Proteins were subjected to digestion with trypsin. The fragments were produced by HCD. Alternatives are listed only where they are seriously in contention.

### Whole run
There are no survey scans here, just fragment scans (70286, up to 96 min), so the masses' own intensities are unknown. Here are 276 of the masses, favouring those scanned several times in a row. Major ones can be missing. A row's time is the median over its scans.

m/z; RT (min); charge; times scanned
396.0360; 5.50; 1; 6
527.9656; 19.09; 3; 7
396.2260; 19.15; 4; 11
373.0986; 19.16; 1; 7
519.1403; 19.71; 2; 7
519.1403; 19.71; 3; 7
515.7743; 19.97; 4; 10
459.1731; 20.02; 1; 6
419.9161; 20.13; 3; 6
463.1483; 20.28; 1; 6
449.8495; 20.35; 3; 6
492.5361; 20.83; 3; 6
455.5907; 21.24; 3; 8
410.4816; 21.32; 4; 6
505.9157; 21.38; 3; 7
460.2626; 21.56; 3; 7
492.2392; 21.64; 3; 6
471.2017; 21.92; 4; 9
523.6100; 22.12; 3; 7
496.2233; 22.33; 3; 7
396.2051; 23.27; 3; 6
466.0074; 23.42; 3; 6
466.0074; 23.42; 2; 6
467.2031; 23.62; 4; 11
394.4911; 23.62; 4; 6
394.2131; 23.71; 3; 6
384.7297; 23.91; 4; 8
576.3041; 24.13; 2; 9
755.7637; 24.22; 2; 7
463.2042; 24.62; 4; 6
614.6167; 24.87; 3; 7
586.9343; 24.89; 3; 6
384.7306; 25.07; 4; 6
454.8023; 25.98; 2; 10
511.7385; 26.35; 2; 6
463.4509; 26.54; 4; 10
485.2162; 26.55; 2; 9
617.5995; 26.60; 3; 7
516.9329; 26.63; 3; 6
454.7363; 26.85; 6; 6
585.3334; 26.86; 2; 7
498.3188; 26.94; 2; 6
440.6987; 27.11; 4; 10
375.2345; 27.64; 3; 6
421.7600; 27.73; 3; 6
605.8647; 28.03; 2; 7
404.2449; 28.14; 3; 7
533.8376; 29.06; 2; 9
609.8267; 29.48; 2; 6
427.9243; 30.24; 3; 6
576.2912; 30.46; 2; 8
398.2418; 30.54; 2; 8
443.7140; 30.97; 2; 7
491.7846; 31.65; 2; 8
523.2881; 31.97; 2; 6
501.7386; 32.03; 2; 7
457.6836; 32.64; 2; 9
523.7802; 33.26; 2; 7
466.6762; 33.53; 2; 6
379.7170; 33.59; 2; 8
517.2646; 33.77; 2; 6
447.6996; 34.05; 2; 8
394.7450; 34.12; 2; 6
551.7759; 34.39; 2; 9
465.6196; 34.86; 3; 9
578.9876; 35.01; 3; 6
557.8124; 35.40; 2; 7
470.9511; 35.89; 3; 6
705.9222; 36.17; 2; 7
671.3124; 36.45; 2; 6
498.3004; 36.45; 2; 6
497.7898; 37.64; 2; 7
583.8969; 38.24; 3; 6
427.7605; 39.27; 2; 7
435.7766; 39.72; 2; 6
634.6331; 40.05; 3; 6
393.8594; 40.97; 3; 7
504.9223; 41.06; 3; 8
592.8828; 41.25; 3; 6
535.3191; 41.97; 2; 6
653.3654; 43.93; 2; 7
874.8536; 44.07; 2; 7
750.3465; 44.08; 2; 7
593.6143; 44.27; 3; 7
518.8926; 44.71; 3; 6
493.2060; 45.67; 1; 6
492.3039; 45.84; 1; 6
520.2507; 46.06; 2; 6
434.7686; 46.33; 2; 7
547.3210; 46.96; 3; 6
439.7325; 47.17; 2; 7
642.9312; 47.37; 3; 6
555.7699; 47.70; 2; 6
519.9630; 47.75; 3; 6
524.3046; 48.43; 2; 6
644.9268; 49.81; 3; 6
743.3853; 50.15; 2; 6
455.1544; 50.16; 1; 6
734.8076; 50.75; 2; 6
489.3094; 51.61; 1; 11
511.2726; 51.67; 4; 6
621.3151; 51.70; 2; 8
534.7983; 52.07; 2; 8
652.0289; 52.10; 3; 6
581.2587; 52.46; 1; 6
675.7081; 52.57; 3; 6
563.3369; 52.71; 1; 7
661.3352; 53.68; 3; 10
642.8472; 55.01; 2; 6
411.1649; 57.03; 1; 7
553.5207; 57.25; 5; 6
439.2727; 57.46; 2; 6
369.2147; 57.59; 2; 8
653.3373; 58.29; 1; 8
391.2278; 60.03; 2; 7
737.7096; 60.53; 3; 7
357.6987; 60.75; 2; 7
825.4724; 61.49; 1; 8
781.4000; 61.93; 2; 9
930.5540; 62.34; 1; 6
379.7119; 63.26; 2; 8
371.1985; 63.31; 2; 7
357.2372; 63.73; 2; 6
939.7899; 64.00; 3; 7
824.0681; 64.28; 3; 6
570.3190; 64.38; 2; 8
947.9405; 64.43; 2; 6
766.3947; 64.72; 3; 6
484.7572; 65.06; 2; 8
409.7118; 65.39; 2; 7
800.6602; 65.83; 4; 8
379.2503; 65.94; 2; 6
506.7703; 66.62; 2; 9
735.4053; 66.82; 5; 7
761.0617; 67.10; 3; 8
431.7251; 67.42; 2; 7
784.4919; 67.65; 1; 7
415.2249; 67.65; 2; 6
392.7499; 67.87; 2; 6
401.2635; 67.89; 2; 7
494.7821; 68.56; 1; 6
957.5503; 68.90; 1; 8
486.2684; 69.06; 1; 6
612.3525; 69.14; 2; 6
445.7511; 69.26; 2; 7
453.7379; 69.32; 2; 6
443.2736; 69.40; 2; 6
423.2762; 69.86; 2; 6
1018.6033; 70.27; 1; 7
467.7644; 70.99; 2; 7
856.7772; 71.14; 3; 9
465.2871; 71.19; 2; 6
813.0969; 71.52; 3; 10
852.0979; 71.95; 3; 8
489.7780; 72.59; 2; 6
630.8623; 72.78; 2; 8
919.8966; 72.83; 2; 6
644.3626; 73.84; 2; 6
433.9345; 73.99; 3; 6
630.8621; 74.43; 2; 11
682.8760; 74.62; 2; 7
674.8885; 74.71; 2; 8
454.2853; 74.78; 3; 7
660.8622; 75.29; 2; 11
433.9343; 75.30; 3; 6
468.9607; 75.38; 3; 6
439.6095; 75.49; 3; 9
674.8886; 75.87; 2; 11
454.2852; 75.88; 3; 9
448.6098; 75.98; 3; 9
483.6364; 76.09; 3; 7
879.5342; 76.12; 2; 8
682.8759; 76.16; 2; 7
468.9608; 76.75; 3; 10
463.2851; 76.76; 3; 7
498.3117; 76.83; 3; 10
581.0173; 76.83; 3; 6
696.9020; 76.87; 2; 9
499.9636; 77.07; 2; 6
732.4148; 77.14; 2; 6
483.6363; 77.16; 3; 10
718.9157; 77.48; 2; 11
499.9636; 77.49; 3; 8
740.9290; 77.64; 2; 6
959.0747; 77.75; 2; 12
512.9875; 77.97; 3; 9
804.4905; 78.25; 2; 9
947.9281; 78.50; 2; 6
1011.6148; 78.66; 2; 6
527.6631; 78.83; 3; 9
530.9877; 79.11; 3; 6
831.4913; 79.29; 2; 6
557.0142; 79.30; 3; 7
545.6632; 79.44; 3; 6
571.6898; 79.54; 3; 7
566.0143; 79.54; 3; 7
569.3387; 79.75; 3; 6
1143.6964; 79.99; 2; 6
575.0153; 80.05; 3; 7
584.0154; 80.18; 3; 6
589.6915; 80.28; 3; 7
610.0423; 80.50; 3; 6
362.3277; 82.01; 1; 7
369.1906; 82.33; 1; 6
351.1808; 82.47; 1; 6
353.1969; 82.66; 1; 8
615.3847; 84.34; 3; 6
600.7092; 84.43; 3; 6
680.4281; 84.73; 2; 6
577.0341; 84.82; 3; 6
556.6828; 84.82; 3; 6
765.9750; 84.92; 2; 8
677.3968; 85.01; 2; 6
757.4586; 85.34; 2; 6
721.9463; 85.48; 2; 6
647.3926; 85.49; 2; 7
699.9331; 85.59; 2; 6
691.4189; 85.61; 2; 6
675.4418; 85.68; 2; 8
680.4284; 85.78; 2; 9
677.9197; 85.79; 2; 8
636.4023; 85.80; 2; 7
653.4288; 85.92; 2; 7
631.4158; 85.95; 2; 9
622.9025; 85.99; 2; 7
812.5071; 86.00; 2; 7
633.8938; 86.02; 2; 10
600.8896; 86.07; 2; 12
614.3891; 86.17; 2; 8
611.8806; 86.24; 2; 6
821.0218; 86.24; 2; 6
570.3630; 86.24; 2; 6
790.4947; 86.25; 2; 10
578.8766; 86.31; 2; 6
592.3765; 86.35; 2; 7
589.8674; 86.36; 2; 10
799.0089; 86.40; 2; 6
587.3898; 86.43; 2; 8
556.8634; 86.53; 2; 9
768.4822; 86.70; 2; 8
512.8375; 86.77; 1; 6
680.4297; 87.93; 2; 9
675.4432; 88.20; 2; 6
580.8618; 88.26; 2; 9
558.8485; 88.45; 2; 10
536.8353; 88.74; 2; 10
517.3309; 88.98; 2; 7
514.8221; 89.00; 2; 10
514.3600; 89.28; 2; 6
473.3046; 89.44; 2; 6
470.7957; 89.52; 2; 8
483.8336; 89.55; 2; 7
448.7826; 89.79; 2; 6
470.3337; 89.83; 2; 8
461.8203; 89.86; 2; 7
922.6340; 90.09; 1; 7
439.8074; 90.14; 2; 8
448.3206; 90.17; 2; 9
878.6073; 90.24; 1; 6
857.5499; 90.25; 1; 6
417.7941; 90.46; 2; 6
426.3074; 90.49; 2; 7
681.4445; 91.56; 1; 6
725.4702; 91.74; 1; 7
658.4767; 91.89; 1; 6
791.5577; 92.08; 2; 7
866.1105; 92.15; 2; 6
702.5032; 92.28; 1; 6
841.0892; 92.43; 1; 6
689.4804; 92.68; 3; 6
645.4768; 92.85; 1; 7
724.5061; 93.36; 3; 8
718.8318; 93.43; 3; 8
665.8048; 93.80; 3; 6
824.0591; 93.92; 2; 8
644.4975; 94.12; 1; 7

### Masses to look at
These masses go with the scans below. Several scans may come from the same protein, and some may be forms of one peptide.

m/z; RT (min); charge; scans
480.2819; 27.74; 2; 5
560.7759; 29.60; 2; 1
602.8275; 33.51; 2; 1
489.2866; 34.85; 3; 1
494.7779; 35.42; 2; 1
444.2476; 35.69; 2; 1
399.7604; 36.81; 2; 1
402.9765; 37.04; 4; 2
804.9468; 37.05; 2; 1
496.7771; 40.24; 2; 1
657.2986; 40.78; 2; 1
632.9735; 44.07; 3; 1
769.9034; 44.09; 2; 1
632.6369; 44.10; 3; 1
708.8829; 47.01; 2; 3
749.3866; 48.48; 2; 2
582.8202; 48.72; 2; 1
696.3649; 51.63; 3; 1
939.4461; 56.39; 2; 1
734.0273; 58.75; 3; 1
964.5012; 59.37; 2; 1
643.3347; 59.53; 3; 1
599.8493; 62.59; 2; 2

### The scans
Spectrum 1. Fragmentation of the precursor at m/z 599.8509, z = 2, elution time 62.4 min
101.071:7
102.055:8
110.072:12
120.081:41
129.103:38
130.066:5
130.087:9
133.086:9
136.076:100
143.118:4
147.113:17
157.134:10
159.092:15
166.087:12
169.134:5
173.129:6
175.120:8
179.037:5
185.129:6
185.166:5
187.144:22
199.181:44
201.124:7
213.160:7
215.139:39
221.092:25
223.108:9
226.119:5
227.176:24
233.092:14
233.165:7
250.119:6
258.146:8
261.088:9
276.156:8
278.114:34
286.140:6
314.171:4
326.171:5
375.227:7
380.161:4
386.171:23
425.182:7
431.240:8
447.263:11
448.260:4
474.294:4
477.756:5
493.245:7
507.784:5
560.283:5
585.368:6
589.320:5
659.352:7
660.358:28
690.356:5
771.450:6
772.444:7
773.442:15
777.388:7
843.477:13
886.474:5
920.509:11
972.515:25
Peak labels: 129.103 (y1-H2O+) | 147.113 (y1+) | 159.092 (Imm-W) | 157.134 (a2+) | 130.087 (y1-NH3+) | 771.450 (y6+) | 185.129 (b2+) | 585.368 (y5+) | 507.784 (y8++) | 886.474 (y7+)
Proposed sequence: ALKDWPDLLK (prob. 90%)

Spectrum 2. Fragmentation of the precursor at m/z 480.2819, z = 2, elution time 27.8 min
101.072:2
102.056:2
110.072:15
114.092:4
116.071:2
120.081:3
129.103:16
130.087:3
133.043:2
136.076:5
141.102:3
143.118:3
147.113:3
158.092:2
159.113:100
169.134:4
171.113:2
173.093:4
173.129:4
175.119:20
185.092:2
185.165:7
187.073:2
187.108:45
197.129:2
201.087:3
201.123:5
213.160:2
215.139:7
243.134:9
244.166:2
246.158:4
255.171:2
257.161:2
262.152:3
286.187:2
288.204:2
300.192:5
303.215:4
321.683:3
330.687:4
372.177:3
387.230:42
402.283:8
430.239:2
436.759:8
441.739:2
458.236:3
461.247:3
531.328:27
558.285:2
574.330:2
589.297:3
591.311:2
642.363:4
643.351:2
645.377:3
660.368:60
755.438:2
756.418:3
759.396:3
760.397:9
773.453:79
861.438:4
Peak labels: 159.113 (a2+) | 773.453 (y6+) | 660.368 (y5+) | 187.108 (b2+) | 387.230 (y6++) | 531.328 (y4+) | 175.119 (y1+) | 243.134 (int(IE)) | 402.283 (y3+) | 215.139 (int(IE-CO)) | 185.165 (int(VI-CO)) | 300.192 (b3+) | 303.215 (y2+) | 642.363 (y5-H2O+) | 330.687 (y5++) | 321.683 (y5-H2O++) | 372.177 (int(IEE)) | 158.092 (y1-NH3+) | 213.160 (int(VI)) | 102.056 (Imm-E) | 286.187 (y2-NH3+) | 755.438 (y6-H2O+) | 257.161 (y4-H2O++)
Proposed sequence: SVIEEVKR (prob. 99%)

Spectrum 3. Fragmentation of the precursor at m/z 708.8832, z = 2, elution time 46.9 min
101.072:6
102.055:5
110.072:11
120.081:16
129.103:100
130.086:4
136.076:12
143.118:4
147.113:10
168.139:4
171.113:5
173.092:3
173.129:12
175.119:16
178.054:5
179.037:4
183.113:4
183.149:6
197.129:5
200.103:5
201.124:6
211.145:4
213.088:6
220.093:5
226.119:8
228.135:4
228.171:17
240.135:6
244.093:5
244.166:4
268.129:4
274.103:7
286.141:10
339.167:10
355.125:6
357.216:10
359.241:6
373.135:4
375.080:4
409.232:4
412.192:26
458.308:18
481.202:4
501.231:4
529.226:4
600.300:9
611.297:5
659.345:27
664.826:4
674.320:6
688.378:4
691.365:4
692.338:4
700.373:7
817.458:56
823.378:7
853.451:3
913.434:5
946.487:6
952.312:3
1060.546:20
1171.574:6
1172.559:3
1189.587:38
Peak labels: 817.458 (y7+) | 1189.587 (y10+) | 659.345 (y11++) | 1060.546 (y9+) | 458.308 (y4+) | 228.171 (b2+) | 120.081 (Imm-F) | 175.119 (y1+) | 286.141 (int(DVA)) | 357.216 (b3+) | 600.300 (b5+) | 700.373 (parent-NH3++) | 1171.574 (y10-H2O+) | 359.241 (y3+) | 355.125 (int(ENE-H2O)) | 102.055 (Imm-E) | 244.093 (int(EN)) | 171.113 (int(VA)) | 211.145 (b2-NH3+) | 373.135 (int(ENE)) | 501.231 (int(KENE)) | 409.232 (y7++) | 143.118 (int(VA-CO)) | 1172.559 (y10-NH3+)
Proposed sequence: VKENEPFDVALR (prob. 99%)

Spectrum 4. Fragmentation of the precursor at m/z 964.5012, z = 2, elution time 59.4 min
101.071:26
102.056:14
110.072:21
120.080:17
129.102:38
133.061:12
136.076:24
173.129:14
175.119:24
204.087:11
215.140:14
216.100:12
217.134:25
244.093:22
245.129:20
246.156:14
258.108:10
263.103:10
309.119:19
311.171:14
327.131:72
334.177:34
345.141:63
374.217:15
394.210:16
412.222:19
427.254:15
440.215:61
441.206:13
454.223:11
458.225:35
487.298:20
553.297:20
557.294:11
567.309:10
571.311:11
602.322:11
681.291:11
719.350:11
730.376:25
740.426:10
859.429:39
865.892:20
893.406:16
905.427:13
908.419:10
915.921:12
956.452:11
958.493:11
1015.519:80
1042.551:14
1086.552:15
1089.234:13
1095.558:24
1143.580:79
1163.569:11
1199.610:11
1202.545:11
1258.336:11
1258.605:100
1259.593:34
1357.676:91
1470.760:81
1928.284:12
Peak labels: 1258.605 (y12+) | 1357.676 (y13+) | 1470.760 (y14+) | 1015.519 (y9+) | 1143.580 (y11+) | 327.131 (b3-H2O+) | 345.141 (b3+) | 440.215 (b4-H2O+) | 859.429 (y7+) | 458.225 (b4+) | 101.071 (Imm-Q) | 730.376 (y6+) | 175.119 (y1+) | 244.093 (b2+) | 487.298 (y4+) | 553.297 (b5-H2O+) | 1086.552 (y10+) | 374.217 (y3+) | 246.156 (y2+) | 102.056 (a1+) | 215.140 (int(TI)) | 216.100 (a2+) | 958.493 (y8+) | 602.322 (y5+) | 571.311 (b5+) | 258.108 (int(EQ))
Proposed sequence: ENTIIVDGAGVEQDIQAR (prob. 90%)

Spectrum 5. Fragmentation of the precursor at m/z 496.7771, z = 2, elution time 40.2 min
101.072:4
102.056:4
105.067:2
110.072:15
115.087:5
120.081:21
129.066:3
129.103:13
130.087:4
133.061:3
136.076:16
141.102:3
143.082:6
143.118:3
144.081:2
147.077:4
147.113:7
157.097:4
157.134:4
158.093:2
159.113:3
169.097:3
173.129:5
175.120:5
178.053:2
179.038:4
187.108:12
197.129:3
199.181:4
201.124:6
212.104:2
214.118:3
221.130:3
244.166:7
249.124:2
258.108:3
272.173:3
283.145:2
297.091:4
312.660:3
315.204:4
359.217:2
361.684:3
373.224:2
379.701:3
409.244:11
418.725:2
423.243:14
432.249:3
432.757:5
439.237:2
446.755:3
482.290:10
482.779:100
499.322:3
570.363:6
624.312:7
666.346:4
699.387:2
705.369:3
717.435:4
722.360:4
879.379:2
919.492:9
Peak labels: 120.081 (Imm-F) | 129.103 (y1-H2O+) | 244.166 (y2+) | 147.113 (y1+) | 570.363 (y6+) | 147.077 (a2+) | 130.087 (y1-NH3+) | 315.204 (y3+) | 717.435 (y7+) | 499.322 (y5+) | 258.108 (b3-H2O+) | 359.217 (y7++)
Proposed sequence: SSTFAAIAPK (prob. 90%)

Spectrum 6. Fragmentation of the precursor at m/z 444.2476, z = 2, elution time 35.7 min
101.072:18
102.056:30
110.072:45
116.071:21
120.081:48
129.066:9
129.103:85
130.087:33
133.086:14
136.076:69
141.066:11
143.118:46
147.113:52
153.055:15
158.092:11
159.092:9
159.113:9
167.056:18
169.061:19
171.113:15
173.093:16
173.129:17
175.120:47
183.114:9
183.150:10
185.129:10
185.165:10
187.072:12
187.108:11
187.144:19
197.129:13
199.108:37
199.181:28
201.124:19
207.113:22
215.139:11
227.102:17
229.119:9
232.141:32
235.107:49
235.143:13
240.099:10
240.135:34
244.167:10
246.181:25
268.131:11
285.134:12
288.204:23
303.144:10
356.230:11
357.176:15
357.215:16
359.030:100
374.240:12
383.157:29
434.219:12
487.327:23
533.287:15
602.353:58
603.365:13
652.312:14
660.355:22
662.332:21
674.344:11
Peak labels: 129.103 (y1-H2O+) | 602.353 (y5+) | 147.113 (y1+) | 130.087 (y1-NH3+) | 102.056 (a1+) | 383.157 (b4-H2O+) | 246.181 (y2+) | 487.327 (y4+) | 169.061 (b2-H2O+) | 101.072 (Imm-Q) | 357.215 (y3-NH3+) | 357.176 (int(DLQ)) | 187.072 (b2+) | 374.240 (y3+) | 268.131 (b3-H2O+) | 356.230 (y3-H2O+) | 244.167 (y4++)
Proposed sequence: EGVDLQVK (prob. 90%)

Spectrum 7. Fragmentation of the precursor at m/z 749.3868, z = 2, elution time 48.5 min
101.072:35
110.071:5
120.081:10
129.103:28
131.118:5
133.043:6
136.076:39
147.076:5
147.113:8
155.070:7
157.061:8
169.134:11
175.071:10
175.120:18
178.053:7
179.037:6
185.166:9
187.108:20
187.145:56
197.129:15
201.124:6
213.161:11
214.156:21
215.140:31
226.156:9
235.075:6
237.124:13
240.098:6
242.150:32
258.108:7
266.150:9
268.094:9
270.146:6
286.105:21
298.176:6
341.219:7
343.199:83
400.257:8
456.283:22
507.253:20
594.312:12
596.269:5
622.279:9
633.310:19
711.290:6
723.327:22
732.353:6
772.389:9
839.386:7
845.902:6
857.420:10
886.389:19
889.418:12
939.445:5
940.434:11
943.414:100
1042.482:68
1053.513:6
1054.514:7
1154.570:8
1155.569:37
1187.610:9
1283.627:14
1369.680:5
Peak labels: 943.414 (y9+) | 343.199 (b3+) | 1042.482 (y10+) | 187.145 (a2+) | 136.076 (Imm-Y) | 1155.569 (y11+) | 101.072 (Imm-Q) | 242.150 (int(IQ)) | 215.140 (b2+) | 723.327 (y7+) | 456.283 (b4+) | 214.156 (int(IQ-CO)) | 507.253 (y5+) | 633.310 (y12-H2O++) | 886.389 (y8+) | 175.120 (y1+) | 197.129 (b2-H2O+) | 1283.627 (y12+) | 213.161 (int(IV)) | 185.166 (int(IV-CO)) | 622.279 (y6+) | 341.219 (int(QIV))
Proposed sequence: TIQIVGYTDSTGSR (prob. 99%)

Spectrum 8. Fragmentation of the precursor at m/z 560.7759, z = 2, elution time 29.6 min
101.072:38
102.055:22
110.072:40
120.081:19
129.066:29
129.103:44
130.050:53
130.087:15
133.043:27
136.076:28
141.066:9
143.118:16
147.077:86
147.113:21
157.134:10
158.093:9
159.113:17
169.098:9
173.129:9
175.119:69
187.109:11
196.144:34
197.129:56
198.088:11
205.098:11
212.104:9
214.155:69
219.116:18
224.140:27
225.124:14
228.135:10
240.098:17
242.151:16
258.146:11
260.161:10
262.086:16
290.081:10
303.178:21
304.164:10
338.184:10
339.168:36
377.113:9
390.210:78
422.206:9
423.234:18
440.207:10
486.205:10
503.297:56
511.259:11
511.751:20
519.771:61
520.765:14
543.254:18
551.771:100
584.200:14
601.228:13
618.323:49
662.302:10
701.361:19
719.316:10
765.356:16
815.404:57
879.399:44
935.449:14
Peak labels: 551.771 (parent-H2O++) | 390.210 (y3+) | 175.119 (y1+) | 214.155 (a2+) | 815.404 (y7-CH4SO+) | 503.297 (y4+) | 618.323 (y5+) | 879.399 (y7+) | 101.072 (a1+) | 339.168 (b3-NH3+) | 224.140 (b2-H2O+) | 303.178 (y2+) | 701.361 (y6-CH4SO+) | 242.151 (b2+) | 765.356 (y6+) | 262.086 (int(NM(+15.99))) | 225.124 (b2-NH3+) | 601.228 (b5-NH3+) | 486.205 (b4-NH3+) | 440.207 (y7++) | 228.135 (int(LN)) | 338.184 (b3-H2O+) | 377.113 (int(NM(+15.99)D)) | 158.093 (y1-NH3+)
Proposed sequence: QLNM(+15.99)DLSQR (prob. 99%)

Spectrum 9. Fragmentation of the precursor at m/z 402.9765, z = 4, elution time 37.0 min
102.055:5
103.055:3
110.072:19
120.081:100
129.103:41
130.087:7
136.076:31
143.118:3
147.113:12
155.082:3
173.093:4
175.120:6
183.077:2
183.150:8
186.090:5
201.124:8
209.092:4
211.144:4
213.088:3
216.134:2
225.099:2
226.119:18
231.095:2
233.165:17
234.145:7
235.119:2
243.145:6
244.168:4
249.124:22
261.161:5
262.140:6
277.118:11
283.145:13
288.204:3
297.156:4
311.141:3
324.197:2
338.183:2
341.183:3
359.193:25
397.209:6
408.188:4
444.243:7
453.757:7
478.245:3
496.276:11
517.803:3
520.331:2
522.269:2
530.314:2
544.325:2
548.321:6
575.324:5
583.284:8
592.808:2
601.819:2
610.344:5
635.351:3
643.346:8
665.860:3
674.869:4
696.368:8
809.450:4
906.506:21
Peak labels: 120.081 (Imm-F) | 129.103 (y1-H2O+) | 359.193 (y3+) | 249.124 (int(FE-CO)) | 906.506 (y8+) | 110.072 (Imm-H) | 233.165 (a2+) | 147.113 (y1+) | 277.118 (int(FE)) | 201.124 (int(LS)) | 583.284 (y5+) | 696.368 (y6+) | 183.150 (int(PL-CO)) | 130.087 (y1-NH3+) | 453.757 (y8++) | 548.321 (int(PLLSH)) | 262.140 (y2+) | 243.145 (int(NK)) | 610.344 (y11++) | 102.055 (Imm-E) | 261.161 (b2+) | 211.144 (int(PL)) | 809.450 (y7+) | 674.869 (y12++) | 665.860 (b12-NH3++) | 341.183 (y3-H2O+) | 517.803 (y9++) | 213.088 (int(PD)) | 478.245 (y4-H2O+) | 225.099 (int(SH)) | 338.183 (int(LSH)) | 235.119 (int(HP))
Proposed sequence: IFEANKPLLSHPDK (prob. 99%)

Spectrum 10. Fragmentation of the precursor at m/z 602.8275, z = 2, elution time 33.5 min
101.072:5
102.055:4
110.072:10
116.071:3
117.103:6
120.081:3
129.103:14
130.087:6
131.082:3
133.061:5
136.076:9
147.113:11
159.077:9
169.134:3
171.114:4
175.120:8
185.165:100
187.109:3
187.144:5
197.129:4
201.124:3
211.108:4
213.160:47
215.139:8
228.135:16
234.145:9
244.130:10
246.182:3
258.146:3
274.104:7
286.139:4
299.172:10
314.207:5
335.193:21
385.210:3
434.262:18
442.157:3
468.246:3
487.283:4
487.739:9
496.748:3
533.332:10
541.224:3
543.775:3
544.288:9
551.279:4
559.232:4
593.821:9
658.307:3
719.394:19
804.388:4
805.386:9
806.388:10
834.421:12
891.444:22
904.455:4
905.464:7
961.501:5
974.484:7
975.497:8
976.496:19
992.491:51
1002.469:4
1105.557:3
Peak labels: 185.165 (a2+) | 992.491 (y10+) | 213.160 (b2+) | 891.444 (y9+) | 335.193 (y3+) | 719.394 (y7+) | 434.262 (y4+) | 129.103 (y1-H2O+) | 834.421 (y8+) | 147.113 (y1+) | 533.332 (y5+) | 159.077 (int(TG)) | 234.145 (y2+) | 544.288 (y11-H2O++) | 593.821 (parent-H2O++) | 487.739 (y10-H2O++) | 215.139 (int(LT)) | 274.104 (int(TGD)) | 974.484 (y10-H2O+) | 130.087 (y1-NH3+) | 314.207 (b3+) | 187.144 (int(LT-CO)) | 286.139 (int(N(+0.98)AV)) | 197.129 (int(LT-H2O)) | 171.114 (int(AV)) | 201.124 (int(VT)) | 131.082 (int(TG-CO)) | 468.246 (b5-H2O+) | 496.748 (y10++) | 385.210 (int(N(+0.98)AVV))
Proposed sequence: VLTGDN(+0.98)AVVTSK (prob. 95%)

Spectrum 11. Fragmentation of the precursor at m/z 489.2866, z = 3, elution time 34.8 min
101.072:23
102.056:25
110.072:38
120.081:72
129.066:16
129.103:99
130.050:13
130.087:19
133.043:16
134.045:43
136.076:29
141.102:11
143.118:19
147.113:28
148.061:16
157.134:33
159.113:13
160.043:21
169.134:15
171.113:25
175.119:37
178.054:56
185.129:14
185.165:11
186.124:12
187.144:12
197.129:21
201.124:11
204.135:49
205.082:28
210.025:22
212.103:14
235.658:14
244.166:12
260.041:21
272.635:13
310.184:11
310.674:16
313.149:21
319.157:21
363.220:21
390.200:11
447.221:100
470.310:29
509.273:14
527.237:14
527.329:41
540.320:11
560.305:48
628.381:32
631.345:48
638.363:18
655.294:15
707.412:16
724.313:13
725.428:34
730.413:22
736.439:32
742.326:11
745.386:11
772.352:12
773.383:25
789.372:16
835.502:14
Peak labels: 447.221 (y5+) | 129.103 (y1-H2O+) | 204.135 (y2+) | 560.305 (y6+) | 631.345 (y7+) | 736.439 (b7+) | 147.113 (y1+) | 730.413 (y8+) | 313.149 (int(PNT)) | 130.087 (y1-NH3+) | 310.674 (b6-NH3++) | 509.273 (int(PNTPV)) | 835.502 (b8+) | 186.124 (y2-H2O+) | 540.320 (b5+) | 310.184 (b6-H2O++) | 390.200 (y4+)
Proposed sequence: VKPNTPVVAIGADGK (prob. 99%)

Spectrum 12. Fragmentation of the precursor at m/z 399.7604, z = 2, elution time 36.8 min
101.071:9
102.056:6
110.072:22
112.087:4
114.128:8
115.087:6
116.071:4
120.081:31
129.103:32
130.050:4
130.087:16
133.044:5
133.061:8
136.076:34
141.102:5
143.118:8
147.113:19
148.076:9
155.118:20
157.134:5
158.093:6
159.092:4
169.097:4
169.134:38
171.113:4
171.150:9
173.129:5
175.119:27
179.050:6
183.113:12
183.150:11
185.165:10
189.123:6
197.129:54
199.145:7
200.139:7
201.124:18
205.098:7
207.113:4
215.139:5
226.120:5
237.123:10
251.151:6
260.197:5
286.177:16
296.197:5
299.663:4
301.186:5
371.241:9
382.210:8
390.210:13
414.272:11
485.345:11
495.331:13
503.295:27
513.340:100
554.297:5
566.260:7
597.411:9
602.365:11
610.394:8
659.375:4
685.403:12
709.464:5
Peak labels: 513.340 (y5+) | 197.129 (b2-H2O+) | 286.177 (b3+) | 414.272 (b4+) | 610.394 (b6+) | 189.123 (y2+) | 215.139 (b2+) | 171.113 (y2-H2O+)
Proposed sequence: TIAKPVAV (prob. 80%) / something unlisted (prob. 20%)

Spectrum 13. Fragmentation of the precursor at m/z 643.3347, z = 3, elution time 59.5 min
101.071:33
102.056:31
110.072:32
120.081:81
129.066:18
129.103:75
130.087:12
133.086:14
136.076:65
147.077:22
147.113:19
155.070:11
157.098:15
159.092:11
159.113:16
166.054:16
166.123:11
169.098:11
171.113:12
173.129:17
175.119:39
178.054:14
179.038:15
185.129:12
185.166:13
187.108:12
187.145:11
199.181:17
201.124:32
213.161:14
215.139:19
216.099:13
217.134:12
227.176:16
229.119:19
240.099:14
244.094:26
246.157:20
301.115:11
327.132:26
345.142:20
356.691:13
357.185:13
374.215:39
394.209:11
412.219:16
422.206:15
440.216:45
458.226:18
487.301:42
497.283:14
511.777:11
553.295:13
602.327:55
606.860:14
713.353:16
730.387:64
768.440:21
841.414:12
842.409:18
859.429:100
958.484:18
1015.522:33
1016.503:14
Same neutral mass as scan 4, in a different charge state and at about the same time. Recurring here: that scan's y1+, y2+, y3+, y4+, y5+, y6+, y7+ and y9+.
Peak labels: 859.429 (y7+) | 129.103 (int(GV-CO)) | 730.387 (y6+) | 602.327 (y5+) | 440.216 (b4-H2O+) | 487.301 (y4+) | 175.119 (y1+) | 374.215 (y3+) | 101.071 (Imm-Q) | 1015.522 (y9+) | 201.124 (int(VE-CO)) | 102.056 (a1+) | 327.132 (b3-H2O+) | 244.094 (b2+) | 246.157 (y2+) | 345.142 (b3+) | 215.139 (int(TI)) | 229.119 (int(VE)) | 129.066 (int(GA)) | 842.409 (y7-NH3+) | 458.226 (b4+) | 199.181 (int(II-CO)) | 713.353 (y6-NH3+) | 227.176 (int(II)) | 157.098 (int(GV)) | 213.161 (int(IV)) | 185.166 (int(IV-CO)) | 357.185 (y3-NH3+) | 356.691 (y6-H2O++) | 553.295 (b5-H2O+) | 216.099 (a2+) | 841.414 (y7-H2O+) | 187.145 (int(TI-CO)) | 301.115 (int(DGAG))
Proposed sequence: ENTIIVDGAGVEQDIQAR (prob. 99%)

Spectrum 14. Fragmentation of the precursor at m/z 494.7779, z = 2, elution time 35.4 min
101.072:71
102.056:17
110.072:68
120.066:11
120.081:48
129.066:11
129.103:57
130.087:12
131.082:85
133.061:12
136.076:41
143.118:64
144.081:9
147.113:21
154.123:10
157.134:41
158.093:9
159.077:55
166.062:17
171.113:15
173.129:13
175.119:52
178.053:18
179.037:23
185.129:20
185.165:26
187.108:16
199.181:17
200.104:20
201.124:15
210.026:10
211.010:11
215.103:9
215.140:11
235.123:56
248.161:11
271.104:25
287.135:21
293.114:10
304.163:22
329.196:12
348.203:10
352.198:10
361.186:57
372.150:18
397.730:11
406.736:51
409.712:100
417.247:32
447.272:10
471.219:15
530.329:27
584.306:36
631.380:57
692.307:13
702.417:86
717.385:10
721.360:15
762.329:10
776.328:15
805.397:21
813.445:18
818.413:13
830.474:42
Peak labels: 702.417 (y6+) | 131.082 (a2+) | 101.072 (Imm-Q) | 631.380 (y5+) | 159.077 (b2+) | 175.119 (y1+) | 406.736 (y7-H2O++) | 830.474 (y7+) | 417.247 (y3+) | 530.329 (y4+) | 304.163 (y2+) | 287.135 (b3+) | 813.445 (y7-NH3+) | 102.056 (Imm-E) | 158.093 (y1-NH3+)
Proposed sequence: SAQATLLER (prob. 99%)

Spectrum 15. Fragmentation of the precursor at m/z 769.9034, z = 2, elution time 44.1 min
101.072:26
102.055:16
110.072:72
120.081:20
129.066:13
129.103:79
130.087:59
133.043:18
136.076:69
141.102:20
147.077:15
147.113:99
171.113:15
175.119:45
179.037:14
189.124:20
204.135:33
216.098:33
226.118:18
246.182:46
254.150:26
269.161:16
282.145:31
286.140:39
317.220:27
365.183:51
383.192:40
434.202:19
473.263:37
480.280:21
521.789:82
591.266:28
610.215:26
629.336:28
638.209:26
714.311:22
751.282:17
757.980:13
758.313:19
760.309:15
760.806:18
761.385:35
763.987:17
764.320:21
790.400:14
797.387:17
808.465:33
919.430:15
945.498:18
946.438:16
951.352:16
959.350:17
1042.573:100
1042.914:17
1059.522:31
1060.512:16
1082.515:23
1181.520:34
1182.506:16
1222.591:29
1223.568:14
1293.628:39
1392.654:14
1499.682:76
Peak labels: 1042.573 (y9+) | 147.113 (y1+) | 521.789 (y9++) | 129.103 (y1-H2O+) | 110.072 (Imm-H) | 136.076 (Imm-Y) | 130.087 (y1-NH3+) | 365.183 (b4-H2O+) | 246.182 (y2+) | 383.192 (b4+) | 1293.628 (b12+) | 473.263 (y8++) | 761.385 (parent-NH3++) | 216.098 (int(TN)) | 808.465 (y7+) | 282.145 (b3+) | 1059.522 (b10+) | 1222.591 (b11+) | 629.336 (y11++) | 317.220 (y3+) | 254.150 (a3+) | 101.072 (Imm-Q) | 480.280 (y4+) | 946.438 (b9+) | 171.113 (int(AV))
Proposed sequence: (-17.03)-QAVTNPHNTLYAVK (prob. 99%)

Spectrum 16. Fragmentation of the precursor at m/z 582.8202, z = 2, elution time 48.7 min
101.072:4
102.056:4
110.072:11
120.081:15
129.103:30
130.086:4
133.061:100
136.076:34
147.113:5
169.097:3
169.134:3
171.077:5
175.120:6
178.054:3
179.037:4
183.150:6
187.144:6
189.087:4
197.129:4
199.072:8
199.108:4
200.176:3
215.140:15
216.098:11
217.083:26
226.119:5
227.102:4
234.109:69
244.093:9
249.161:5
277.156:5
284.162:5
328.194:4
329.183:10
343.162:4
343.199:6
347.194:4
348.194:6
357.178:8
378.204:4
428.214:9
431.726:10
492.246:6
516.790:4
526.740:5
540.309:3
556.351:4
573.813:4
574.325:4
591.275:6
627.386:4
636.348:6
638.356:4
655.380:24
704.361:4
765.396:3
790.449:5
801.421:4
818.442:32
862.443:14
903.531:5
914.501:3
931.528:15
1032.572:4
Peak labels: 133.061 (y1+) | 234.109 (y2+) | 136.076 (Imm-Y) | 818.442 (b7+) | 217.083 (y2-NH3+) | 655.380 (b6+) | 931.528 (b8+) | 215.140 (int(LT)) | 216.098 (y2-H2O+) | 329.183 (y3-H2O+) | 428.214 (int(DQLA)) | 244.093 (int(DQ)) | 357.178 (int(DQL)) | 492.246 (y4-H2O+) | 187.144 (int(LT-CO)) | 343.199 (b3+) | 348.194 (int(LAY)) | 277.156 (int(YL)) | 790.449 (a7+) | 249.161 (int(YL-CO)) | 903.531 (a8+) | 284.162 (b5-NH3++) | 197.129 (int(LT-H2O)) | 378.204 (int(YLT)) | 101.072 (Imm-Q) | 347.194 (y3+) | 627.386 (a6+) | 638.356 (b6-NH3+) | 343.162 (int(VDQ)) | 573.813 (parent-H2O++) | 801.421 (b7-NH3+) | 516.790 (b9++) | 328.194 (b6++) | 1032.572 (b9+) | 200.176 (a2+) | 914.501 (b8-NH3+)
Proposed sequence: KVDQLAYLTN (prob. 99%)

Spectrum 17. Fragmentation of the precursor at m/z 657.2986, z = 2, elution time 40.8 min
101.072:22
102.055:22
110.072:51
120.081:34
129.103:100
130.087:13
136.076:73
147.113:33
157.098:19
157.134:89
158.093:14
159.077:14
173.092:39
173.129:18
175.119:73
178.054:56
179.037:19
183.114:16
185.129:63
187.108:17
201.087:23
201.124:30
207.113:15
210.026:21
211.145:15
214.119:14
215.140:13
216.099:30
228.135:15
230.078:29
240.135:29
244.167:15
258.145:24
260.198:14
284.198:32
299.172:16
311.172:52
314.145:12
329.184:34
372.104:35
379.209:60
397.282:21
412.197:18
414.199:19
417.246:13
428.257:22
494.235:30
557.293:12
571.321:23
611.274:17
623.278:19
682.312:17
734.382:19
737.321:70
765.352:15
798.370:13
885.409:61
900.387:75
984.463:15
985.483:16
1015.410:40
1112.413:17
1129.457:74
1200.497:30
Peak labels: 157.134 (a2+) | 900.387 (y7+) | 1129.457 (y9+) | 175.119 (y1+) | 136.076 (Imm-Y) | 737.321 (y6+) | 185.129 (b2+) | 379.209 (y3+) | 1015.410 (y8+) | 120.081 (Imm-F) | 494.235 (y4+) | 1200.497 (y10+) | 230.078 (int(ND)) | 102.055 (Imm-E) | 414.199 (b4+) | 623.278 (y5+) | 299.172 (b3+) | 158.093 (y1-NH3+)
Proposed sequence: LANDYNEDGFR (prob. 99%)

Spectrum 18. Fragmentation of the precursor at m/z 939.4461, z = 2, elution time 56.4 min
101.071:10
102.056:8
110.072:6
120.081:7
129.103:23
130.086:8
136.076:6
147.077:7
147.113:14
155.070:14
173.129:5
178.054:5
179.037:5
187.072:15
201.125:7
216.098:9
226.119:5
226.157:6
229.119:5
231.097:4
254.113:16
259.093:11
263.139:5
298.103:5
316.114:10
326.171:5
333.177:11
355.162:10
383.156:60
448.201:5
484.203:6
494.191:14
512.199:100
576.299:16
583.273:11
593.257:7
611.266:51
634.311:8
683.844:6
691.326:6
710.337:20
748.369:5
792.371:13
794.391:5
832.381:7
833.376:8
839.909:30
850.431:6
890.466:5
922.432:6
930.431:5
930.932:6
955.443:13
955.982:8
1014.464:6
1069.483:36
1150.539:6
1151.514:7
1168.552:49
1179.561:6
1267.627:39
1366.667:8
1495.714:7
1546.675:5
Peak labels: 512.199 (b5+) | 383.156 (b4+) | 611.266 (b6+) | 1168.552 (y10+) | 1267.627 (y11+) | 1069.483 (y9+) | 129.103 (y1-H2O+) | 710.337 (b7+) | 576.299 (y5+) | 254.113 (b3+) | 187.072 (int(GE)) | 494.191 (b5-H2O+) | 147.113 (y1+) | 792.371 (y7+) | 955.443 (y8+) | 333.177 (y3+) | 583.273 (a6+) | 259.093 (int(EE)) | 355.162 (a4+) | 316.114 (int(GEE)) | 634.311 (y11++) | 1366.667 (y12+) | 102.056 (Imm-E) | 130.086 (y1-NH3+) | 1495.714 (y13+) | 593.257 (b6-H2O+) | 201.125 (int(EV-CO)) | 1151.514 (y10-NH3+) | 691.326 (y6+) | 1150.539 (y10-H2O+) | 930.932 (parent-NH3++) | 683.844 (y12++) | 136.076 (Imm-Y) | 484.203 (a5+) | 226.119 (a3+) | 748.369 (y13++) | 298.103 (int(GEE-H2O)) | 229.119 (int(EV)) | 448.201 (y4+) | 930.431 (parent-H2O++) | 231.097 (int(EE-CO))
Proposed sequence: VN(-17.03)GEEVVVNYTDKDGEK (prob. 70%) / something unlisted (prob. 30%)

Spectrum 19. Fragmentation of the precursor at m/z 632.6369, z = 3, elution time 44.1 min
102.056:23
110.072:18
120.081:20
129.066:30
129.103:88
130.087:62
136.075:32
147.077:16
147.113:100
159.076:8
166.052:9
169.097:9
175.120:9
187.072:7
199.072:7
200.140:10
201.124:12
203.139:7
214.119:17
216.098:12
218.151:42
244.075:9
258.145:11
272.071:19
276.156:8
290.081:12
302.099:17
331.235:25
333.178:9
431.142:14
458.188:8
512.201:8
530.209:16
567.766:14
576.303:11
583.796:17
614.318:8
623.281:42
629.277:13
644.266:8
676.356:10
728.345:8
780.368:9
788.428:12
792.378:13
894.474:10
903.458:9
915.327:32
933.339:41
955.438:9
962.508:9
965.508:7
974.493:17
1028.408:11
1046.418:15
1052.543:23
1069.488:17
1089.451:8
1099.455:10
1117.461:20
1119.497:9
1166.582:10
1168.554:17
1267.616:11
Peak labels: 147.113 (y1+) | 129.103 (y1-H2O+) | 130.087 (y1-NH3+) | 136.075 (Imm-Y) | 102.056 (Imm-E) | 1168.554 (y10+) | 1069.488 (y9+) | 302.099 (int(N(+0.98)GE)) | 530.209 (b5+) | 431.142 (int(N(+0.98)GEE)) | 792.378 (y7+) | 629.277 (b6+) | 1267.616 (y11+) | 258.145 (y2-H2O+) | 576.303 (y5+) | 333.178 (y3+) | 955.438 (y8+) | 512.201 (b5-H2O+) | 728.345 (b7+) | 276.156 (y2+)
Proposed sequence: VN(+0.98)GEEVVVNYTDKDGEK (prob. 55%) / something unlisted (prob. 45%)

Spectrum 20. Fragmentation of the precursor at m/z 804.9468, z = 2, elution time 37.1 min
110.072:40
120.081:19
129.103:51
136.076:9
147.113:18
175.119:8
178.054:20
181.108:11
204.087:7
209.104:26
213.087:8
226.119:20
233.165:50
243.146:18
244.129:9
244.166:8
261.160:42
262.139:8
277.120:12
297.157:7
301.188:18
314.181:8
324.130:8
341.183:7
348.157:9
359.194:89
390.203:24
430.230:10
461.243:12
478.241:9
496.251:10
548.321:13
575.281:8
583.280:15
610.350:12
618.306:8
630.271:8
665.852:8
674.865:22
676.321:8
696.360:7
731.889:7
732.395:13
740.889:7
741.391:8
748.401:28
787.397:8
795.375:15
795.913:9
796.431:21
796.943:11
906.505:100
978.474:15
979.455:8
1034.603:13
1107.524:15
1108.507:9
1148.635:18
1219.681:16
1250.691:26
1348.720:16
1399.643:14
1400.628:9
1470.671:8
Same neutral mass as scan 9, in a different charge state and at about the same time. Recurring here: that scan's y1+, y2+, y3+, y5+, y6+, y8+, y11++ and y12++.
Peak labels: 906.505 (y8+) | 359.194 (y3+) | 129.103 (y1-H2O+) | 233.165 (a2+) | 261.160 (b2+) | 110.072 (Imm-H) | 748.401 (y13++) | 1250.691 (b11+) | 390.203 (b3+) | 674.865 (y12++) | 796.431 (parent-NH3++) | 120.081 (Imm-F) | 1148.635 (y10+) | 243.146 (b2-H2O+) | 147.113 (y1+) | 1219.681 (y11+) | 1348.720 (y12+) | 583.280 (y5+) | 1034.603 (y9+) | 548.321 (b10-H2O++) | 732.395 (b13++ iso1) | 610.350 (y11++) | 277.120 (int(FE)) | 461.243 (b4+) | 496.251 (y4+) | 244.129 (y2-H2O+) | 348.157 (int(FEA)) | 478.241 (y4-H2O+) | 213.087 (int(PD)) | 262.139 (y2+) | 665.852 (b12-NH3++) | 575.281 (b5+) | 314.181 (int(ANK)) | 731.889 (b13++) | 696.360 (y6+) | 341.183 (y3-H2O+)
Proposed sequence: IFEANKPLLSHPDK (prob. 99%)

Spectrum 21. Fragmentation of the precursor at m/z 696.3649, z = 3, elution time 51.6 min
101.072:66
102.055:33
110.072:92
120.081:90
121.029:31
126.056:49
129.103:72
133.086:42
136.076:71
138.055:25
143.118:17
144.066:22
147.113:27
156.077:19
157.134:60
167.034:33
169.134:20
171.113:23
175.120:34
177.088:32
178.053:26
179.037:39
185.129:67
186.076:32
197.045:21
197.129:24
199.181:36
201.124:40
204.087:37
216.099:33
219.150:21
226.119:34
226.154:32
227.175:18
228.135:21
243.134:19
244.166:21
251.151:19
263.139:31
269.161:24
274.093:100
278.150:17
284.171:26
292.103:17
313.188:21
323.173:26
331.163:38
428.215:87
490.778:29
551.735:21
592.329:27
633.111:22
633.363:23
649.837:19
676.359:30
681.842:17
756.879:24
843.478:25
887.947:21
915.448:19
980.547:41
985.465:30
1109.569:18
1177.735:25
Peak labels: 110.072 (Imm-H) | 129.103 (y1-H2O+) | 136.076 (Imm-Y) | 185.129 (b2+) | 101.072 (Imm-Q) | 157.134 (a2+) | 592.329 (y10++) | 147.113 (y1+) | 284.171 (y2+) | 756.879 (y13++) | 313.188 (b3+) | 887.947 (y15++) | 649.837 (y11++)
Proposed sequence: ALQYVVDN(+0.98)DRDSLTIVHK (prob. 70%) / something unlisted (prob. 30%)

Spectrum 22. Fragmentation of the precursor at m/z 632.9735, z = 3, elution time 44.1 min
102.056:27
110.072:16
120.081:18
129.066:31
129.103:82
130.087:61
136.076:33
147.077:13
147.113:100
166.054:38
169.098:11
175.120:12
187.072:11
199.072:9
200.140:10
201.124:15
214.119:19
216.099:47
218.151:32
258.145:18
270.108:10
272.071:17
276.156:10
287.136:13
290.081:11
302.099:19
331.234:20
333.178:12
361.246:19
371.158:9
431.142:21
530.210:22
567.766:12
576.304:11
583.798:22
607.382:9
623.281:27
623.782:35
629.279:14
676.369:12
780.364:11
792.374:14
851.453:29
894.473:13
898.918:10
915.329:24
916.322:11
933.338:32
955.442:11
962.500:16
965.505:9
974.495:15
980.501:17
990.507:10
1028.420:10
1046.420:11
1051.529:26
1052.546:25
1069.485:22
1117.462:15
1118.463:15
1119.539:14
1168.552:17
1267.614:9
Peak labels: 147.113 (y1+) | 129.103 (y1-H2O+) | 130.087 (y1-NH3+) | 136.076 (Imm-Y) | 102.056 (Imm-E) | 530.210 (b5+) | 1069.485 (y9+) | 431.142 (int(N(+0.98)GEE)) | 302.099 (int(N(+0.98)GE)) | 258.145 (y2-H2O+) | 1168.552 (y10+) | 792.374 (y7+) | 629.279 (b6+) | 333.178 (y3+) | 955.442 (y8+) | 576.304 (y5+) | 276.156 (y2+) | 898.918 (y16++) | 1267.614 (y11+)
Proposed sequence: VN(+0.98)GEEVVVNYTDKDGEK via the M+1 peak (prob. 90%)

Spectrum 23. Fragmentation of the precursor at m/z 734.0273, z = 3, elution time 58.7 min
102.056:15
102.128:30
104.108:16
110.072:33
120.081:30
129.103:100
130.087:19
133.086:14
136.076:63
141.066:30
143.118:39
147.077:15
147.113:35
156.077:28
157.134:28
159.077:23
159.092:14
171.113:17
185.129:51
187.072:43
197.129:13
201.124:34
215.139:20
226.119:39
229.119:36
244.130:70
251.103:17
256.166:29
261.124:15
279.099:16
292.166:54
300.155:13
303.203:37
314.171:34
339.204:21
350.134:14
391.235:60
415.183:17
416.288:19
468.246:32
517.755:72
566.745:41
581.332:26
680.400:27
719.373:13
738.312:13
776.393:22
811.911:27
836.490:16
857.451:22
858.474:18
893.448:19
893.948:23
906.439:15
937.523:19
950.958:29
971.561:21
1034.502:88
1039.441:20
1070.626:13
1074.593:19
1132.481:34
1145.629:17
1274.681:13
Peak labels: 129.103 (y1-H2O+) | 136.076 (Imm-Y) | 187.072 (b2+) | 303.203 (y3+) | 147.113 (y1+) | 110.072 (Imm-H) | 950.958 (y17++) | 811.911 (y15++) | 159.077 (a2+) | 893.948 (y16++ iso1) | 776.393 (y14++) | 130.087 (y1-NH3+) | 893.448 (y16++) | 1074.593 (y10+) | 416.288 (y4+) | 415.183 (b4+) | 1145.629 (y11+) | 836.490 (y8+) | 102.056 (Imm-E) | 350.134 (int(DYA)) | 719.373 (y13++) | 300.155 (b3+) | 1274.681 (y12+)
Proposed sequence: ADIDYANYEAHTTYGVIGVK (prob. 99%)

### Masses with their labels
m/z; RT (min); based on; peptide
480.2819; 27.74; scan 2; SVIEEVKR
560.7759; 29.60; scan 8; QLNM(+15.99)DLSQR
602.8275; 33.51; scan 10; VLTGDN(+0.98)AVVTSK
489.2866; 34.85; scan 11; VKPNTPVVAIGADGK
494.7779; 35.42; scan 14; SAQATLLER
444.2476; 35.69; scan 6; EGVDLQVK
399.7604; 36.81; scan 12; TIAKPVAV (uncertain)
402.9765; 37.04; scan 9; IFEANKPLLSHPDK
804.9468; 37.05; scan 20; IFEANKPLLSHPDK
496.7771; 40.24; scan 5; SSTFAAIAPK
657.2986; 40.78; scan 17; LANDYNEDGFR
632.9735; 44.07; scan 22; VN(+0.98)GEEVVVNYTDKDGEK via the M+1 peak
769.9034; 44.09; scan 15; (-17.03)-QAVTNPHNTLYAVK
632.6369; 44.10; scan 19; VN(+0.98)GEEVVVNYTDKDGEK (uncertain)
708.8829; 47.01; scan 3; VKENEPFDVALR
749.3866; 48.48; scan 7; TIQIVGYTDSTGSR
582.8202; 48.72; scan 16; KVDQLAYLTN
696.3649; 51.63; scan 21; ALQYVVDN(+0.98)DRDSLTIVHK (uncertain)
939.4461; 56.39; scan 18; VN(-17.03)GEEVVVNYTDKDGEK (uncertain)
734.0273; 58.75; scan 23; ADIDYANYEAHTTYGVIGVK
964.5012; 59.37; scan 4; ENTIIVDGAGVEQDIQAR
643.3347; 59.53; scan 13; ENTIIVDGAGVEQDIQAR
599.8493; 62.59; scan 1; ALKDWPDLLK